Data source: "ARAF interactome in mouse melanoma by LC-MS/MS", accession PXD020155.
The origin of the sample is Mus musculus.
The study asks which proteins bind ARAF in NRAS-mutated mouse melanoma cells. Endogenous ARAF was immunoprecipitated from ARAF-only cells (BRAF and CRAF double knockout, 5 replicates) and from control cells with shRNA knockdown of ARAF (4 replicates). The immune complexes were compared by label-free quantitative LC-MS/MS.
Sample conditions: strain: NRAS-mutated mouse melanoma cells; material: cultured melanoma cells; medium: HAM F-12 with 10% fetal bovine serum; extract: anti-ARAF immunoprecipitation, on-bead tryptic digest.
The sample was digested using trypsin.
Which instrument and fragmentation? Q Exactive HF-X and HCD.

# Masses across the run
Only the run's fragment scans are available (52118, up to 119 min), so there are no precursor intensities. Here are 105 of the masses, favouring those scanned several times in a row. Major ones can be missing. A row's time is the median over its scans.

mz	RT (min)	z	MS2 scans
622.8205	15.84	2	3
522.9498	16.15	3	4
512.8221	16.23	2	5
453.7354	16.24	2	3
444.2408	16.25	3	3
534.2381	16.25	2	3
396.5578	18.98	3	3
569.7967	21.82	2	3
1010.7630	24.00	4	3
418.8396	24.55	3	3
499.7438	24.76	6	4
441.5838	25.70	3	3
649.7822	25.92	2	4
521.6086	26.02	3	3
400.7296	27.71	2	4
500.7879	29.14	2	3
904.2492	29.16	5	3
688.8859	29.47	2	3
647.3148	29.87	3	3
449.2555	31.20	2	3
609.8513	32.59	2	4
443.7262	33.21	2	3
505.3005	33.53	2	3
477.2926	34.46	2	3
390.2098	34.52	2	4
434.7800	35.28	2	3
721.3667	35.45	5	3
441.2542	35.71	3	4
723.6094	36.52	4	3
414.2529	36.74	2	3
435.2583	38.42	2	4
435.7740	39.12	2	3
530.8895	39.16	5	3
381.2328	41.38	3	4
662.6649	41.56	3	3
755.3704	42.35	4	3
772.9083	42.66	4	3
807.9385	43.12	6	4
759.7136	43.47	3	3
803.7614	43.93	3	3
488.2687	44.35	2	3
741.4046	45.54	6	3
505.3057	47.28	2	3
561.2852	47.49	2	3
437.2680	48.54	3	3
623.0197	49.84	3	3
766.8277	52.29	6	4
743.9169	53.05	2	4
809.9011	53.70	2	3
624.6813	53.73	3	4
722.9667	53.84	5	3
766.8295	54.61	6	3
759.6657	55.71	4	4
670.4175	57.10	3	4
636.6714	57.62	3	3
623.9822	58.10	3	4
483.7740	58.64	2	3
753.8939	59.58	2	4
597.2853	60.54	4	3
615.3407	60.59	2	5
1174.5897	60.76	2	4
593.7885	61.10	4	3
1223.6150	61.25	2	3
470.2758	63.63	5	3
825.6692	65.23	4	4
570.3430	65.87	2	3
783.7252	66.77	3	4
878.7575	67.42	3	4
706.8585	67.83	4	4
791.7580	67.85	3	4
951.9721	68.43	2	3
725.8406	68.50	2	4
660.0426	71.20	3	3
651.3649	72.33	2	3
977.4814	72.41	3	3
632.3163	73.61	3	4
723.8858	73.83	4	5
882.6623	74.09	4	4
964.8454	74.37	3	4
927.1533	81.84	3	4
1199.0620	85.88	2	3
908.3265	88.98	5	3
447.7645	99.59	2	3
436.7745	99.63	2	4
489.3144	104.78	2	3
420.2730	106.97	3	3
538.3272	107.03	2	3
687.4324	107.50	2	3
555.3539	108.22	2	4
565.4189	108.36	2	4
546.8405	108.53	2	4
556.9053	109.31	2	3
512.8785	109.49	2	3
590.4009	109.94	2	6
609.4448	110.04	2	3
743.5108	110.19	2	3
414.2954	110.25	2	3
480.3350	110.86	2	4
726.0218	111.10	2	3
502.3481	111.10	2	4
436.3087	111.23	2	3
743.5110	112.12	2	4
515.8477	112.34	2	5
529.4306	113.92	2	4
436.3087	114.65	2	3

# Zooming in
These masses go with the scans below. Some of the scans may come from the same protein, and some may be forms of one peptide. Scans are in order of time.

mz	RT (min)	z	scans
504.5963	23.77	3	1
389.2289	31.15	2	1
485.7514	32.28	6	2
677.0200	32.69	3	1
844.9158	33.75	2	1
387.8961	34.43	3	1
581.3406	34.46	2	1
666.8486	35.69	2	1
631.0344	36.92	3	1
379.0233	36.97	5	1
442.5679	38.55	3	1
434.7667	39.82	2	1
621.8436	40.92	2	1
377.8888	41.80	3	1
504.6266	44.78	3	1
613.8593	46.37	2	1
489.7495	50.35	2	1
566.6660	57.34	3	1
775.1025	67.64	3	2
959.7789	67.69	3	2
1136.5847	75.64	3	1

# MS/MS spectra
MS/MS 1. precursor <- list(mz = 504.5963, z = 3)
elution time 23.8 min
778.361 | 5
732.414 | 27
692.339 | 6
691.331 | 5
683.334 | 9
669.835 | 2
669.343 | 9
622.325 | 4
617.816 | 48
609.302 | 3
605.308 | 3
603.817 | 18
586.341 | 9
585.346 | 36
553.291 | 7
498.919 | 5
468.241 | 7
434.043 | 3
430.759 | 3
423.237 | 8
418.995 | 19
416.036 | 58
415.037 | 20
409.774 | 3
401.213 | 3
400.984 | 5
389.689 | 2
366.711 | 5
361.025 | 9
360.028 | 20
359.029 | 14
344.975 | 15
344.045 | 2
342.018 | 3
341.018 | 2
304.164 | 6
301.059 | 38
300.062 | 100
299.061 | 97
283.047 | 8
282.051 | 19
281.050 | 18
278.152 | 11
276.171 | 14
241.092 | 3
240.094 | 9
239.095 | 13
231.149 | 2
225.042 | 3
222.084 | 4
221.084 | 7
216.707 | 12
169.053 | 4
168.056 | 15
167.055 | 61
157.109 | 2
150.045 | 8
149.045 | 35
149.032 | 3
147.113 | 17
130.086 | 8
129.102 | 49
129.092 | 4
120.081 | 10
First choice: RGPPRNAGEIGEMK [probable]
Explained peaks: y1-H2O 129.102 | b12^2+ 617.816 | y1 147.113 | y2 278.152 | b13^2+ 683.334 | y1-NH3 130.086 | b9^2+ 468.241 | b11^2+ 553.291 | precursor-NH3^3+ 498.919 | b12-NH3^2+ 609.302

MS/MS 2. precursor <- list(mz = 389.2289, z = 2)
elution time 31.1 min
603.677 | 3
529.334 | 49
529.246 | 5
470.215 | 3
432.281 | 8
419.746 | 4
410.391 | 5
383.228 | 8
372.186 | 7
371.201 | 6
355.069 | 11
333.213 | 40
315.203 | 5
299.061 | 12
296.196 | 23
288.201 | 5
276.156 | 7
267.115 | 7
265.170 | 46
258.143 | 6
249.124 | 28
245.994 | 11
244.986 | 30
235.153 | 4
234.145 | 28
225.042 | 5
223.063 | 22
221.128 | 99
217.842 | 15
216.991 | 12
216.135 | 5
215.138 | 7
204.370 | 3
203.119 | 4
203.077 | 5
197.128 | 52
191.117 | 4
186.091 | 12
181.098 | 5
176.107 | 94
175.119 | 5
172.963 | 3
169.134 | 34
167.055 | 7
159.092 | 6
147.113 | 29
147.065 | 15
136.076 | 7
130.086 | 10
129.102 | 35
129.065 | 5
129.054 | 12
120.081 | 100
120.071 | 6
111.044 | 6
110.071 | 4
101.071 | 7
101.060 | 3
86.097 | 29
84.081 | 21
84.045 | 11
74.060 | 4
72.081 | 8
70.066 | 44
First choice: FTPVVSK [secure]
Explained peaks: imm(F) 120.081 | a2 221.128 | internal PV 197.128 | y5 529.334 | y5^2+ 265.170 | imm(P) 70.066 | y3 333.213 | y1-H2O 129.102 | internal PV-CO 169.134 | y1 147.113 | y2 234.145 | b2 249.124 | internal PVV 296.196 | imm(K-NH3) 84.081 | y1-NH3 130.086 | y4 432.281 | internal PVVS 383.228 | imm(V) 72.081 | y3-H2O 315.203 | y2-H2O 216.135 | imm(T) 74.060

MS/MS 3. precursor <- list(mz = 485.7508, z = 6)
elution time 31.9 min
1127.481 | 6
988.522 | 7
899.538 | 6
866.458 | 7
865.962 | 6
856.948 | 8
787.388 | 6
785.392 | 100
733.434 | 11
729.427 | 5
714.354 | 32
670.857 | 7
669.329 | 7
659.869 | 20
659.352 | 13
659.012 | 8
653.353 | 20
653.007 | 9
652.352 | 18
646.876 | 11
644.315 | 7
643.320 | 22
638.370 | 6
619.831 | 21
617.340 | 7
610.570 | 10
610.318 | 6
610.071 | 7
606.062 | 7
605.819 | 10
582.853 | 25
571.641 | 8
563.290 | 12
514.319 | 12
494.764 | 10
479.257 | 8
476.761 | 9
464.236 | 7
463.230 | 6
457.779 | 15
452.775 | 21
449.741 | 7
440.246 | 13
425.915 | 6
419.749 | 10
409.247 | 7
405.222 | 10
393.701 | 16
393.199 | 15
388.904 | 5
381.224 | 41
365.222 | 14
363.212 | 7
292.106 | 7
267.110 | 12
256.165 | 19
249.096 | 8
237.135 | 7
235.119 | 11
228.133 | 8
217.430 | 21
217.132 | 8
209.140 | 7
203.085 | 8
First choice: GVAM[Oxidation]NPVEHPFGGGNHQHIGKPSTIRR [outside chance] / GVAMNPVEHPFGGGNH[Oxidation]QHIGKPSTIRR [outside chance]
The peaks do not settle the modification site.
Explained peaks for the first candidate: y10^2+ 582.853 | y8^2+ 457.779 | y6^2+ 365.222 | y9^2+ 514.319 | y11^2+ 646.876 | b3 228.133 | y11-NH3^2+ 638.370 | y6 729.427 | y10^3+ 388.904

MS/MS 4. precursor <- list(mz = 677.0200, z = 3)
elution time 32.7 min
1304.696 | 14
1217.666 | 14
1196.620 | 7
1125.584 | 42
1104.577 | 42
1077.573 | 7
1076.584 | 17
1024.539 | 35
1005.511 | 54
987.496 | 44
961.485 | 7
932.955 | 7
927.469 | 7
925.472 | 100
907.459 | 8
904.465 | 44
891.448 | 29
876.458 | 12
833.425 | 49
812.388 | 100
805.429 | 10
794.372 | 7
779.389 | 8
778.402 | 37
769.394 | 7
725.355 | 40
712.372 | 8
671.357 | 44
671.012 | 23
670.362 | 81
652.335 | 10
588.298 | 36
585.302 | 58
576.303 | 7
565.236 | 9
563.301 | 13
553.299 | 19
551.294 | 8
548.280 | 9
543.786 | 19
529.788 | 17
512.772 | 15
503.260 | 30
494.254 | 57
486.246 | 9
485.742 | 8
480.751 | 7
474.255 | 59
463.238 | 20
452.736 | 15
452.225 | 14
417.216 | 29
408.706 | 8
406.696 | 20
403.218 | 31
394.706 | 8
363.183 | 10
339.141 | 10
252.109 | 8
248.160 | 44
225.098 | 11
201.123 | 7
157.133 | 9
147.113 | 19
First choice: LARASGNYATVISHNPETK [secure]
Explained peaks: y8 925.472 | y7 812.388 | b7 670.362 | y4 474.255 | b10-H2O^2+ 494.254 | b10 1005.511 | b8 833.425 | b9 904.465 | b10-H2O 987.496 | y2 248.160 | b11 1104.577 | y10 1125.584 | y6 725.355 | b15^2+ 778.402 | y5 588.298 | y9 1024.539 | b10^2+ 503.260 | b8^2+ 417.216 | b17^2+ 891.448 | precursor-H2O^3+ 671.012 | y7^2+ 406.696 | y8^2+ 463.238 | b11-H2O^2+ 543.786 | y1 147.113 | a11 1076.584 | y9^2+ 512.772 | b9^2+ 452.736 | b13 1304.696 | internal ISHN 452.225 | b12 1217.666 | y10^2+ 563.301 | internal SH 225.098 | a8 805.429 | y6^2+ 363.183 | internal SHN 339.141 | a2 157.133 | b8-NH3^2+ 408.706 | y8-H2O 907.459 | b14-H2O^2+ 712.372 | internal HN 252.109 | y7-H2O 794.372 | y11 1196.620 | internal TV 201.123 | b15-H2O^2+ 769.394

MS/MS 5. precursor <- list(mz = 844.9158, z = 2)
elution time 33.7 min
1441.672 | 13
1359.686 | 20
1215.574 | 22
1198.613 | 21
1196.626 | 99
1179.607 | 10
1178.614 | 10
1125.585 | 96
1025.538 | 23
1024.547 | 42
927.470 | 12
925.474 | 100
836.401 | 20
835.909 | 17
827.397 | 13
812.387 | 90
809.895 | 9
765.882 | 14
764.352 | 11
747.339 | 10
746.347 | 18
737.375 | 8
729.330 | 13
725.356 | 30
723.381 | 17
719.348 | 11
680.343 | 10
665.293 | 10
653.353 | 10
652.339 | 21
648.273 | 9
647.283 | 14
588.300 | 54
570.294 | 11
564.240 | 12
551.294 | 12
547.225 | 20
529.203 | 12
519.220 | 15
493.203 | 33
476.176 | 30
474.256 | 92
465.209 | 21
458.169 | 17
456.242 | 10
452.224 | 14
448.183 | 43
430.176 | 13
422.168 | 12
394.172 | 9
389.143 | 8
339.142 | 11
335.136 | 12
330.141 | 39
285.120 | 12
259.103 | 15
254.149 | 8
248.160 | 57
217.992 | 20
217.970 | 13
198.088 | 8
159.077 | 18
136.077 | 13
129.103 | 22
Against scan 4, this peptide measures about 340.22 Da lighter. The peaks in common include that scan's y4, y5, y6, y7, y8, y9, y10 and y11. Moved by the same mass: that scan's b7 to 330.141 (b4 here), b8 to 493.203 (b5 here), b9 to 564.240 (b6 here), b10 to 665.293 (b7 here), b11 to 764.352 (b8 here).
First choice: ASGNYATVISHNPETK [secure]
Explained peaks: y8 925.474 | y11 1196.626 | y10 1125.585 | y4 474.256 | y7 812.387 | y2 248.160 | y5 588.300 | y9 1024.547 | b4 330.141 | b5 493.203 | b5-NH3 476.176 | y6 725.356 | b12 1215.574 | y1-H2O 129.103 | a5 465.209 | y12 1359.686 | precursor-NH3^2+ 836.401 | b8-H2O 746.347 | b2 159.077 | precursor-H2O^2+ 835.909 | internal SGN 259.103 | internal ISHN 452.224 | y14^2+ 765.882 | b7-H2O 647.283 | b14 1441.672 | imm(Y) 136.077 | b6 564.240 | internal GNY 335.136 | internal SGNY 422.168 | y5-H2O 570.294 | b8 764.352 | internal SHN 339.142 | y12^2+ 680.343 | y11-NH3 1179.607 | b7 665.293 | b8-NH3 747.339 | y11-H2O 1178.614 | y4-H2O 456.242 | b3-H2O 198.088 | y13^2+ 737.375

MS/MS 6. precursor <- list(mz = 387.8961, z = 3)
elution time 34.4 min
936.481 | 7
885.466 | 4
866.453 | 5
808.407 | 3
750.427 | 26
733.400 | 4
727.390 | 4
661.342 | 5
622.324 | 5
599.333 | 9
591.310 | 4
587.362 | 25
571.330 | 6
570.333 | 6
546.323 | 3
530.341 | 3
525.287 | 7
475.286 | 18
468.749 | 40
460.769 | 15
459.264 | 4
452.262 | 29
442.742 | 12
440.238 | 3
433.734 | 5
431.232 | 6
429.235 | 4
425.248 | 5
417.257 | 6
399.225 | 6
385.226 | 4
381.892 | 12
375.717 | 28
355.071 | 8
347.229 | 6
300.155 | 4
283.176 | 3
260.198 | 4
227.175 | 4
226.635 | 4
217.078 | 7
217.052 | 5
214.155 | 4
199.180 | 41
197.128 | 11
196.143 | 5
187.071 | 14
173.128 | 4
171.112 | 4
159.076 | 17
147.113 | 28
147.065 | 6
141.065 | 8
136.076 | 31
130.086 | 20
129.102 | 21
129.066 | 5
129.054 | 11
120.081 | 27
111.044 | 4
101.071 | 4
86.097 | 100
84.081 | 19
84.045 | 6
First choice: QLARFAGASIK [secure]
Explained peaks: imm(L/I) 86.097 | b4-NH3 452.262 | y1 147.113 | imm(F) 120.081 | y1-H2O 129.102 | y1-NH3 130.086 | imm(K-NH3) 84.081 | y5 475.286 | internal AS 159.076 | y9^2+ 460.769 | b9-H2O^2+ 442.742 | precursor-H2O^3+ 381.892 | b5-NH3 599.333 | internal AS-H2O 141.065 | b8-H2O^2+ 399.225 | y3 347.229 | imm(Q-NH3) 84.045 | y8^2+ 425.248 | internal AG 129.066 | a2 214.155 | b4-NH3^2+ 226.635 | b7-NH3 727.390 | a1 101.071 | b9-NH3 885.466 | y2 260.198 | y6 546.323
Apparently also in the isolation window: LIGEYGLRNK (3+), giving b2 227.175 | y3 417.257 | y4 530.341 | y5 587.362 | y6 750.427

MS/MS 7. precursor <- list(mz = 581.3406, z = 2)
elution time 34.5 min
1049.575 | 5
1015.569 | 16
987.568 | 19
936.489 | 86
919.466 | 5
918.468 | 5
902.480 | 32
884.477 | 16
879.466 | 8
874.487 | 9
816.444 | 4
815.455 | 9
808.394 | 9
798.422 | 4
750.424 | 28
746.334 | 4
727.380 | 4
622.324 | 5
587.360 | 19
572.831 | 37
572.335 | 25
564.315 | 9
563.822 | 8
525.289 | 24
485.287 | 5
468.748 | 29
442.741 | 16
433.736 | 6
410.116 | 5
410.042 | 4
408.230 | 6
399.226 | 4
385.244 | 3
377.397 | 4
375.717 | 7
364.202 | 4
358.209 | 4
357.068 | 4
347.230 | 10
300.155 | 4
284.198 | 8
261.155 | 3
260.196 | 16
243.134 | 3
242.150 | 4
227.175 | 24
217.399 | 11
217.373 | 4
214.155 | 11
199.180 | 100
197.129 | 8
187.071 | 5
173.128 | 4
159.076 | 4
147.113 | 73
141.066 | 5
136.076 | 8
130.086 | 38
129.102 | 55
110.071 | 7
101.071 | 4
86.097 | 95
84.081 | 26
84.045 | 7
The same neutral mass as scan 6, in a different charge state and at about the same time. Recurring here: scan 6's y1, y2 and y3.
First choice: QLARFAGASIK [probable]
Explained peaks: imm(L/I) 86.097 | y1 147.113 | y1-H2O 129.102 | y1-NH3 130.086 | precursor-NH3^2+ 572.831 | b9 902.480 | imm(K-NH3) 84.081 | precursor-H2O^2+ 572.335 | a10 987.568 | y2 260.196 | b9-H2O^2+ 442.741 | b9-H2O 884.477 | b10 1015.569 | a2 214.155 | y3 347.230 | b8 815.455 | a9 874.487 | imm(Q-NH3) 84.045 | b8^2+ 408.230 | internal AS-H2O 141.066 | a1 101.071 | b8-NH3 798.422 | b7-NH3^2+ 364.202 | b8-H2O^2+ 399.226 | b2 242.150 | internal AS 159.076
Apparently also in the isolation window: LIGEYGLRNK (2+), giving b2 227.175 | y2 261.155 | b3 284.198 | y5 587.360 | y6 750.424 | y7 879.466 | y8 936.489 | y9 1049.575

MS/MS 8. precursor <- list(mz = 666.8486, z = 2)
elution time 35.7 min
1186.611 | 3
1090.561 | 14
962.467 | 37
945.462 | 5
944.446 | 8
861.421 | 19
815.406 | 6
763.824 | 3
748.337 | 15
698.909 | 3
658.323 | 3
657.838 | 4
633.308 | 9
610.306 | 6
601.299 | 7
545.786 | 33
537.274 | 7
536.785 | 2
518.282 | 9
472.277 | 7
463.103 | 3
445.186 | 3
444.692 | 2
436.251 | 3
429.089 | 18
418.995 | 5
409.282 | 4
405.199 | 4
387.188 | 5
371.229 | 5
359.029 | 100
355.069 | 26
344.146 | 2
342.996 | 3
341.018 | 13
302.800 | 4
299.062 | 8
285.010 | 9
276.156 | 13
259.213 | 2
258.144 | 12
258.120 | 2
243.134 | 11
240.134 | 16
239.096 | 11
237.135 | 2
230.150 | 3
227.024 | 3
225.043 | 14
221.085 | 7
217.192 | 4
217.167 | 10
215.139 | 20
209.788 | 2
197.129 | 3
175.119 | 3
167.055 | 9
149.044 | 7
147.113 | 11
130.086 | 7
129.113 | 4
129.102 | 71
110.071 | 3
First choice: LEKTIDDLEEK [secure]
Explained peaks: y1-H2O 129.102 | y8 962.467 | y9^2+ 545.786 | a2 215.139 | y7 861.421 | y6 748.337 | y9 1090.561 | y2 276.156 | y2-H2O 258.144 | b2 243.134 | y1 147.113 | y4 518.282 | y5 633.308 | y10-H2O^2+ 601.299 | b4 472.277 | y9-NH3^2+ 537.274 | y1-NH3 130.086 | y10^2+ 610.306 | y3-H2O 387.188 | b3 371.229 | precursor-H2O^2+ 657.838 | y3 405.199 | internal KT 230.150 | internal IDD 344.146 | y9-H2O^2+ 536.785

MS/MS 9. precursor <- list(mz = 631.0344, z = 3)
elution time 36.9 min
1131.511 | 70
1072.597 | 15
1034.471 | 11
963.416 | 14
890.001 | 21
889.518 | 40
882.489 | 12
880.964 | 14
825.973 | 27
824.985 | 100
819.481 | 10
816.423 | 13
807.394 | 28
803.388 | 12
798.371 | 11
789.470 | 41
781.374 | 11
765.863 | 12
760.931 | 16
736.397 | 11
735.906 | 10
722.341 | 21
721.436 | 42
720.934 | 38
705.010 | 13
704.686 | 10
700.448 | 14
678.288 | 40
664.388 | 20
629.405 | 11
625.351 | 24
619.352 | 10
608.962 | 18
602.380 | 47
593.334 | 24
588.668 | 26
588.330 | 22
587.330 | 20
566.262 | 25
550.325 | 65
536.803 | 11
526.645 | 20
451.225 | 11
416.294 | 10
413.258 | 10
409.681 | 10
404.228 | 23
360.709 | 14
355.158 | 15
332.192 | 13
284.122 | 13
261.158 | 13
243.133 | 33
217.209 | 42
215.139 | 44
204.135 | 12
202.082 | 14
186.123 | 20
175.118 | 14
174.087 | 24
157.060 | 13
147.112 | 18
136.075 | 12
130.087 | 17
First choice: LEAHIRVPSSTAGRVIGK [secure]
Explained peaks: y16^2+ 824.985 | y16^3+ 550.325 | a2 215.139 | y14^2+ iso1 721.436 | y15^2+ 789.470 | y17^2+ 889.518 | y14^2+ 720.934 | b2 243.133 | y17^3+ 593.334 | precursor-NH3^3+ 625.351 | y2-H2O 186.123 | b11-H2O^2+ 587.330 | y13^2+ 664.388 | y15^3+ 526.645 | y1 147.112 | y1-NH3 130.087 | y11 1072.597 | y7 700.448 | b6^2+ 360.709 | y2 204.135 | y6 629.405 | y11^2+ 536.803 | b4 451.225 | y4 416.294 | b7 819.481

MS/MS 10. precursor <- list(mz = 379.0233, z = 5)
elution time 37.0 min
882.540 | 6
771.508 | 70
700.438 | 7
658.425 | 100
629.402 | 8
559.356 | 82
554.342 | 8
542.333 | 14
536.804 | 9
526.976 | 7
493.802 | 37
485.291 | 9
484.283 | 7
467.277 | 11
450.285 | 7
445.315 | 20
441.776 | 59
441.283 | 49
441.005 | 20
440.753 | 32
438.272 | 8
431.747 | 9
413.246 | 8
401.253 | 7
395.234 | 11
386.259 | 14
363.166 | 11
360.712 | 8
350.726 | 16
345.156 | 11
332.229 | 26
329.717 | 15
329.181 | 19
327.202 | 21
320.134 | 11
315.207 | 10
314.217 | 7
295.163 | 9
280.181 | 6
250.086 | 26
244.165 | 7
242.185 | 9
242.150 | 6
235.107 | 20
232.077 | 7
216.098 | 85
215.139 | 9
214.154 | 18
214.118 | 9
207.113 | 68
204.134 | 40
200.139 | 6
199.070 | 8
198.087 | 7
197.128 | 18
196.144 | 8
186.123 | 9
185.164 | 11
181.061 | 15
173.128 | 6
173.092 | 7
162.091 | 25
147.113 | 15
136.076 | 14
Same neutral mass as scan 9, at another charge and at about the same time. Recurring here: that scan's b6^2+, y1, y2, y6, y7 and y11^2+.
First choice: LEAHIRVPSSTAGRVIGK [probable]
Explained peaks: y2 204.134 | y7^2+ 350.726 | y1 147.113 | y6^2+ 315.207 | y11^2+ 536.804 | a2 215.139 | y2-H2O 186.123 | y6 629.402 | b6^2+ 360.712 | y8^2+ 401.253 | y7 700.438
Apparently also in the isolation window: FSQIVNLKGK (3+), giving b2 235.107 | y3 332.229 | b3 363.166 | y4 445.315 | y5 559.356 | y6 658.425 | y7 771.508

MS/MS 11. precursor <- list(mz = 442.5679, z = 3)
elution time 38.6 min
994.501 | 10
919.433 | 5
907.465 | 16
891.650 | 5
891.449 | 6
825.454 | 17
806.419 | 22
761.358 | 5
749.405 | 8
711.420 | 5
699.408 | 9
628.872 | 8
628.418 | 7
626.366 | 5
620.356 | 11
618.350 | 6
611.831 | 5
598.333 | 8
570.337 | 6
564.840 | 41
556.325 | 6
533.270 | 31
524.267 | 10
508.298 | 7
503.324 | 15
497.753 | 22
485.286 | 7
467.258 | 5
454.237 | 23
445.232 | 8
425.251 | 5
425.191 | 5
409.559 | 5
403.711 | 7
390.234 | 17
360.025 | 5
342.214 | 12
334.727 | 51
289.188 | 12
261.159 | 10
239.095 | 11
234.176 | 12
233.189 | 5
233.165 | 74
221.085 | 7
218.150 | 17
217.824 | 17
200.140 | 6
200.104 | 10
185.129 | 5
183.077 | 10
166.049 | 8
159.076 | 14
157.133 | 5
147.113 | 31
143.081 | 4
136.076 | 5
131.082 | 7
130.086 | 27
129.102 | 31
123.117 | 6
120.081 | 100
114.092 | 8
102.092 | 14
First choice: FIASTGMDRSLK [secure]
Explained peaks: imm(F) 120.081 | a2 233.165 | y10^2+ 533.270 | y1-H2O 129.102 | y1 147.113 | y1-NH3 130.086 | y8^2+ 454.237 | y7 806.419 | y9^2+ 497.753 | y8 907.465 | y4 503.324 | internal AS 159.076 | y9 994.501 | b2 261.159 | y10-H2O^2+ 524.267 | y6 749.405 | y8-H2O^2+ 445.232 | y7^2+ 403.711 | internal AS-CO 131.082 | y5 618.350 | internal IA 185.129 | internal IA-CO 157.133
Apparently also in the isolation window: AQLRELNITAAK (3+), giving b2 200.104 | y2 218.150 | y3 289.188 | y4 390.234 | b5 598.333 | b7 825.454

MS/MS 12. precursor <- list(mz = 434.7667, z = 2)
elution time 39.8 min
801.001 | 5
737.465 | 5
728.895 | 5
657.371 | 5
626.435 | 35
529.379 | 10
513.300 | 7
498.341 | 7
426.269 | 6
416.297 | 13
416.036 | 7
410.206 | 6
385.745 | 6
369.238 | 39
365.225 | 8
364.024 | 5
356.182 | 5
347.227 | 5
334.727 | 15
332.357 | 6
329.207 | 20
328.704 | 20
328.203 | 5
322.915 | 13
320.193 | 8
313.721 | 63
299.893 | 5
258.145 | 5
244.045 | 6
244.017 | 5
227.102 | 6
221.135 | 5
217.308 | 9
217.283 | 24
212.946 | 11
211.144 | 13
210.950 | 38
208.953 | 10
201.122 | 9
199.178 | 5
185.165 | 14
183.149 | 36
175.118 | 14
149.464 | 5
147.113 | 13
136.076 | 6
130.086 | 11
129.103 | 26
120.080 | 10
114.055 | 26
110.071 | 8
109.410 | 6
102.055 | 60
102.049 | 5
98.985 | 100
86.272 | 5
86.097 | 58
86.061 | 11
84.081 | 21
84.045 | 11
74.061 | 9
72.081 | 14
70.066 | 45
First choice: [Acetyl]-AEPLLRK [secure]
Explained peaks: y5^2+ 313.721 | imm(E) 102.055 | imm(L/I) 86.097 | imm(P) 70.066 | y6-H2O^2+ 369.238 | y5 626.435 | b1 114.055 | y1-H2O 129.103 | imm(K-NH3) 84.081 | y3 416.297 | y1 147.113 | a1 86.061 | y1-NH3 130.086 | imm(E-H2O) 84.045 | y4 529.379 | y6-H2O 737.465

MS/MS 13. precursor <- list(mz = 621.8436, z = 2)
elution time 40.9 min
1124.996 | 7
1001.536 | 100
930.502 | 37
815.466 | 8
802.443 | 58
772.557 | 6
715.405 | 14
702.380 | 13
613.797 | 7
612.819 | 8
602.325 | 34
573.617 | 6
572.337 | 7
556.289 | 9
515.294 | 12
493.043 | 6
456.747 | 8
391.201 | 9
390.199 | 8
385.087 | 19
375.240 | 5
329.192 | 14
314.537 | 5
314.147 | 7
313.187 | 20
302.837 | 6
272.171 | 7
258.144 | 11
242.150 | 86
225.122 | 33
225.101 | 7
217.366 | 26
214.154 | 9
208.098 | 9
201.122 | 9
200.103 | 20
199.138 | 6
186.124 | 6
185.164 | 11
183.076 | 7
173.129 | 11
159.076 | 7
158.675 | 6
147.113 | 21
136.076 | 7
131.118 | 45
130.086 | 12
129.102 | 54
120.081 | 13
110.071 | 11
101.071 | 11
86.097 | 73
First choice: LQAQSLSSVGPR [secure]
Explained peaks: y10 1001.536 | b2 242.150 | imm(L/I) 86.097 | y8 802.443 | y9 930.502 | y6 602.325 | b2-NH3 225.122 | internal QA 200.103 | b3 313.187 | y7 715.405 | y3 329.192 | y5 515.294 | internal SL-CO 173.129 | imm(Q) 101.071 | internal SL 201.122 | a2 214.154 | y9-H2O^2+ 456.747 | y2 272.171

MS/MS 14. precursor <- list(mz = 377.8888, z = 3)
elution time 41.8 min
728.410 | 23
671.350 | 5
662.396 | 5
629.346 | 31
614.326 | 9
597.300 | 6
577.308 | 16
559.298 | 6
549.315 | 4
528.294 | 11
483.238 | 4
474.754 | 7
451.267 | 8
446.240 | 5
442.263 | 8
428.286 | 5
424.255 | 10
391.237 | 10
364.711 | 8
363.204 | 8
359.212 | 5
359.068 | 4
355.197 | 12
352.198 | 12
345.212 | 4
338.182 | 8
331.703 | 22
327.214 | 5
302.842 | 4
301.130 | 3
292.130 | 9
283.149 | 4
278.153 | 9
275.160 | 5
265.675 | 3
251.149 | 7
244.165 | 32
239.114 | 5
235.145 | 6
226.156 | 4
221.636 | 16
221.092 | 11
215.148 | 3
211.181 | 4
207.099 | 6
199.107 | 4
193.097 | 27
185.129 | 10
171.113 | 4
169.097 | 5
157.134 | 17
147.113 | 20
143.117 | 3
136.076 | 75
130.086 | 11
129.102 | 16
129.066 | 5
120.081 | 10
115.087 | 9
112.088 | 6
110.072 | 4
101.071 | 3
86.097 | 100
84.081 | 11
First choice: GLRYSLPTPK [secure]
Explained peaks: imm(L/I) 86.097 | imm(Y) 136.076 | y2 244.165 | y1 147.113 | y1-H2O 129.102 | b5 577.308 | y4^2+ 221.636 | imm(K-NH3) 84.081 | y1-NH3 130.086 | y4-H2O 424.255 | y4 442.263 | imm(R-NH3) 112.088 | b5-H2O 559.298 | b3 327.214 | a5 549.315 | internal PT 199.107 | y2-H2O 226.156 | b2 171.113 | y3 345.212 | a2 143.117

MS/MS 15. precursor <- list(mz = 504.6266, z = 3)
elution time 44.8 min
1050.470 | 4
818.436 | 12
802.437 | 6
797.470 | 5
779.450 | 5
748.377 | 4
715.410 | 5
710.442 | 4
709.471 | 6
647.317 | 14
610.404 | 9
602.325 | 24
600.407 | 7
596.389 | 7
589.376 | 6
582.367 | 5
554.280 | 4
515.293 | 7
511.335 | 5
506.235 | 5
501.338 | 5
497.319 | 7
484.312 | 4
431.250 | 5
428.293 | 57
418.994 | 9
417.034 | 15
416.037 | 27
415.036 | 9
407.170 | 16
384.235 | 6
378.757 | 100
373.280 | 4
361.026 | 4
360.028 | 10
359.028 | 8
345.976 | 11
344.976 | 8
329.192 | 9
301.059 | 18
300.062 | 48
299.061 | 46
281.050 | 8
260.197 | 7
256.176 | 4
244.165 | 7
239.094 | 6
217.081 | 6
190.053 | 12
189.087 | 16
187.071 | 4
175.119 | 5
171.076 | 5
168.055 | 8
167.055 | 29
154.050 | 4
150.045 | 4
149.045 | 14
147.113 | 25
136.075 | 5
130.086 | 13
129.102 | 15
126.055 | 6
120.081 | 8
Against scan 13, this peptide measures about 269.19 Da heavier. Recurring here: that scan's y3, y5, y6, y7 and y8. Shifted by that mass: scan 13's b2 to 511.335 (b4 here), b3 to 582.367 (b5 here).
First choice: LRLQAQSLSSVGPR [probable]
Explained peaks: y6 602.325 | y3 329.192 | y5 515.293 | y8 802.437 | y1 175.119 | b5 582.367 | b7 797.470 | b7-H2O 779.450 | b4 511.335 | y7 715.410 | b4^2+ 256.176 | b6 710.442

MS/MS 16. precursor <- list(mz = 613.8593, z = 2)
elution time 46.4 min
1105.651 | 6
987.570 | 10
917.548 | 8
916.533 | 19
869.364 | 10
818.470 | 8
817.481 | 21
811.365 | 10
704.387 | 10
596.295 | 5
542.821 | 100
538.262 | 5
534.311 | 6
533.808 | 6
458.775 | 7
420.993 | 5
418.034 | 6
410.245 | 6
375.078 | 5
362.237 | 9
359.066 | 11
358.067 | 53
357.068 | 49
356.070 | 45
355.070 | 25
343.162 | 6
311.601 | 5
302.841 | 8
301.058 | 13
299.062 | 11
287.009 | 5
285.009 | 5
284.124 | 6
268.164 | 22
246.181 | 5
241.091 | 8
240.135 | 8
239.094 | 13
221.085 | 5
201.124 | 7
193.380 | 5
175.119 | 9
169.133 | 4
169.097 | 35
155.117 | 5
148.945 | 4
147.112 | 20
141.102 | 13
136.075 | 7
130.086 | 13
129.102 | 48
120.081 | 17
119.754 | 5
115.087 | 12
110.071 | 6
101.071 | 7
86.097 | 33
First choice: unidentified

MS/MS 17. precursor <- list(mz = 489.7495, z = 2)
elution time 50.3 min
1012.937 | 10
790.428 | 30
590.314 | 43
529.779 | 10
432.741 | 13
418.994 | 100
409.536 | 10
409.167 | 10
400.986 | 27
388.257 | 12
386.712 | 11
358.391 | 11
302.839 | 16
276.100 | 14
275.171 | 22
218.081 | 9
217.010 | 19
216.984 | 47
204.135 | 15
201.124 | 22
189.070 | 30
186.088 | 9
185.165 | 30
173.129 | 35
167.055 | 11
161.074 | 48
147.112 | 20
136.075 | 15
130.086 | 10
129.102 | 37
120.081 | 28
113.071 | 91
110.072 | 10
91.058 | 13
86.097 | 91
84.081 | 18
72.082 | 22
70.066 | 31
First choice: GMSISDLAGK [secure]
Explained peaks: imm(L/I) 86.097 | a2 161.074 | y6 590.314 | y1-H2O 129.102 | b2 189.070 | y8 790.428 | y3 275.171 | y1 147.112 | imm(K-NH3) 84.081 | y2 204.135 | b3 276.100 | y4 388.257 | y8-H2O^2+ 386.712 | y1-NH3 130.086

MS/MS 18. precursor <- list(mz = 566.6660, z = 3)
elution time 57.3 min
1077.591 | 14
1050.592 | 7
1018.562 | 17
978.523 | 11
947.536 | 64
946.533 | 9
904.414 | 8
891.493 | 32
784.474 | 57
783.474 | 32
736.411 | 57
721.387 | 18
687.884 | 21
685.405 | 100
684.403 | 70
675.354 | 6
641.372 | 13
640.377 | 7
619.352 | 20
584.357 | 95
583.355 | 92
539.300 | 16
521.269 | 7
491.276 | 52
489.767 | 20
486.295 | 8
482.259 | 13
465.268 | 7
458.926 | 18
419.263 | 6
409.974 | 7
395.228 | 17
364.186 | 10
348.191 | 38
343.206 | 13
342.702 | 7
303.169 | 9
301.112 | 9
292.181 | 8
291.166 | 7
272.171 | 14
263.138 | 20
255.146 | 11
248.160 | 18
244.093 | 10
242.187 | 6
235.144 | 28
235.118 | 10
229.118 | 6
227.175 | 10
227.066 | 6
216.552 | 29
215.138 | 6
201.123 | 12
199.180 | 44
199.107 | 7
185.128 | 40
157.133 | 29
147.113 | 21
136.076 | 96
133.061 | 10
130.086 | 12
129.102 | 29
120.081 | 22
First choice: LLPHIRGNVGFVFTK [secure]
Explained peaks: y13^2+ 736.411 | y13^3+ 491.276 | a2 199.180 | y1-H2O 129.102 | imm(F) 120.081 | y12^2+ 687.884 | y1 147.113 | y11^2+ 619.352 | y2 248.160 | y12^3+ 458.926 | y3 395.228 | y1-NH3 130.086 | b2 227.175
Apparently also in the isolation window: LAYVTPTIPR (2+), giving b2 185.128 | y2 272.171 | b3 348.191 | y5 583.355 | y6 684.403 | y7 783.474 | y8 946.533

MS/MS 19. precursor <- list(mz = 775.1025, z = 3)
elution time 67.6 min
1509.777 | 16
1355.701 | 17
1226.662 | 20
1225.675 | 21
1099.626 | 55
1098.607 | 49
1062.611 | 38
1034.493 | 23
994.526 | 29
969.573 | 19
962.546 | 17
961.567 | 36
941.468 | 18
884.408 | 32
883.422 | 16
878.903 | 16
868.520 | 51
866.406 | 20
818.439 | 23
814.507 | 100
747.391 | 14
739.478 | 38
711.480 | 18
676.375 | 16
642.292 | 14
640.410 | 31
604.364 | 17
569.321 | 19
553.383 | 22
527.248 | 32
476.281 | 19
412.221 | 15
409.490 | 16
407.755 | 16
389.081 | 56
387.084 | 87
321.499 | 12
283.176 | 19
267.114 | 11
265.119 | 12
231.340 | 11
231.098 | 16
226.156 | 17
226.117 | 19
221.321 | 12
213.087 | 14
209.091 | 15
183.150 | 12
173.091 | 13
First choice: RVLALSVETEYTFPLTEKVK [secure]
Explained peaks: y7 814.507 | b8 868.520 | b10 1098.607 | y9 1062.611 | b7 739.478 | y8 961.567 | b6 640.410 | b5 553.383 | y10 1225.675 | b9-H2O^2+ 476.281 | b9 969.573 | a7 711.480 | y5 604.364 | b13 1509.777 | y7^2+ 407.755

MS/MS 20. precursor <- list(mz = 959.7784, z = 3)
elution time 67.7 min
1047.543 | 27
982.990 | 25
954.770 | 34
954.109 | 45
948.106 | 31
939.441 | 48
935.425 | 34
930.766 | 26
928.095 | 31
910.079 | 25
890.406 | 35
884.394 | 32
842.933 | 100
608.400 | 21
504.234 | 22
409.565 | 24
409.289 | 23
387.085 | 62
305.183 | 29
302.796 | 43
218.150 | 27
First choice: unknown

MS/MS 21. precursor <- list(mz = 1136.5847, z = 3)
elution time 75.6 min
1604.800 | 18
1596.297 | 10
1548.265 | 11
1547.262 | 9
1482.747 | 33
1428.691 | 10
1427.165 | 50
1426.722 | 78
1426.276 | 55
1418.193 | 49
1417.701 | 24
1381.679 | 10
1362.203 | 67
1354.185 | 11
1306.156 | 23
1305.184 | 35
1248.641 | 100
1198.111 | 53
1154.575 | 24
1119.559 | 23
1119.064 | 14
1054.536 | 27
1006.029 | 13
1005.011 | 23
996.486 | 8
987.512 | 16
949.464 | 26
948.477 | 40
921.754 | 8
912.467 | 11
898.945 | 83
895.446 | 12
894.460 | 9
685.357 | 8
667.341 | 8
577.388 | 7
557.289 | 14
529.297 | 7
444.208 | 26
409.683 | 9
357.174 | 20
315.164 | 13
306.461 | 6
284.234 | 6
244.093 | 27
First choice: TVNELQNLTSAEVIVPRDQTPDENEEVIVR [secure]
Explained peaks: y22^2+ 1248.641 | y15^2+ 898.945 | y24^2+ 1362.203 | y21^2+ 1198.111 | y25-NH3^2+ iso1 1418.193 | y16^2+ 948.477 | y23^2+ 1305.184 | y26^2+ 1482.747 | b19^2+ 1054.536 | internal NE 244.093 | b4 444.208 | y20^2+ 1154.575 | y25-NH3^2+ 1417.701 | y19^2+ iso1 1119.559 | y17^2+ 1005.011 | internal NEL 357.174 | y8 987.512 | y19^2+ 1119.064 | b5 557.289 | b3 315.164 | b8-NH3 895.446 | b8 912.467 | b13-H2O 1381.679 | y12 1428.691 | y27^2+ 1547.262 | b8-H2O 894.460 | b9-NH3 996.486 | b6 685.357 | b6-H2O 667.341 | a5 529.297

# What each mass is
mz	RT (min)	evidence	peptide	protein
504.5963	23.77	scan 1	RGPPRNAGEIGEMK	Ybx3 (or a close relative)
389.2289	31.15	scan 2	FTPVVSK	Zyx
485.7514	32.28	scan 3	GVAM[Oxidation]NPVEHPFGGGNHQHIGKPSTIRR (only a guess)	Rpl8, if the peptide is right
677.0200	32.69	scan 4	LARASGNYATVISHNPETK	Rpl8
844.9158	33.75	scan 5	ASGNYATVISHNPETK	Rpl8
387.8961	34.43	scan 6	QLARFAGASIK	Igf2bp2
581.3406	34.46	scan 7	QLARFAGASIK	Igf2bp2
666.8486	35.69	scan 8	LEKTIDDLEEK	Tpm4
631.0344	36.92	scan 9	LEAHIRVPSSTAGRVIGK	Igf2bp2
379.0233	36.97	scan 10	LEAHIRVPSSTAGRVIGK	Igf2bp2
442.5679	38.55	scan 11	FIASTGMDRSLK	Prpf19
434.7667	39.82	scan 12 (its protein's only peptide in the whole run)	[Acetyl]-AEPLLRK	Syde1 (rests on one peptide)
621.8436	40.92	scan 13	LQAQSLSSVGPR	Sart1
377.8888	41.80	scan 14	GLRYSLPTPK	Nob1
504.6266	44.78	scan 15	LRLQAQSLSSVGPR	Sart1
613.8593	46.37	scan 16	unknown	-
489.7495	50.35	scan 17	GMSISDLAGK	Immt
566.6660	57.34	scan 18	LLPHIRGNVGFVFTK	Rplp0
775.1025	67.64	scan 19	RVLALSVETEYTFPLTEKVK	Rplp0
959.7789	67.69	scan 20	unknown	-
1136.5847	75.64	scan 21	TVNELQNLTSAEVIVPRDQTPDENEEVIVR	Igf2bp2

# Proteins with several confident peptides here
- Scans 4 and 5: 2 peptides of Large ribosomal subunit protein uL2 (Rpl8, P62918). These scans cover residues 126-144 of its 257 residues. Scan 3 may belong here too.
- Scans 6, 7, 9, 10 and 21: 3 peptides of Insulin-like growth factor 2 mRNA-binding protein 2 (Igf2bp2, Q5SF07). These scans cover residues 445-455, 503-520 and 524-553 of its 592 residues.
- Scans 13 and 15: 2 peptides of U4/U6.U5 tri-snRNP-associated protein 1 (Sart1, Q9Z315). These scans cover residues 372-385 of its 806 residues.
- Scans 18 and 19: 2 peptides of Large ribosomal subunit protein uL10 (Rplp0, P14869). These scans cover residues 78-92 and 247-266 of its 317 residues.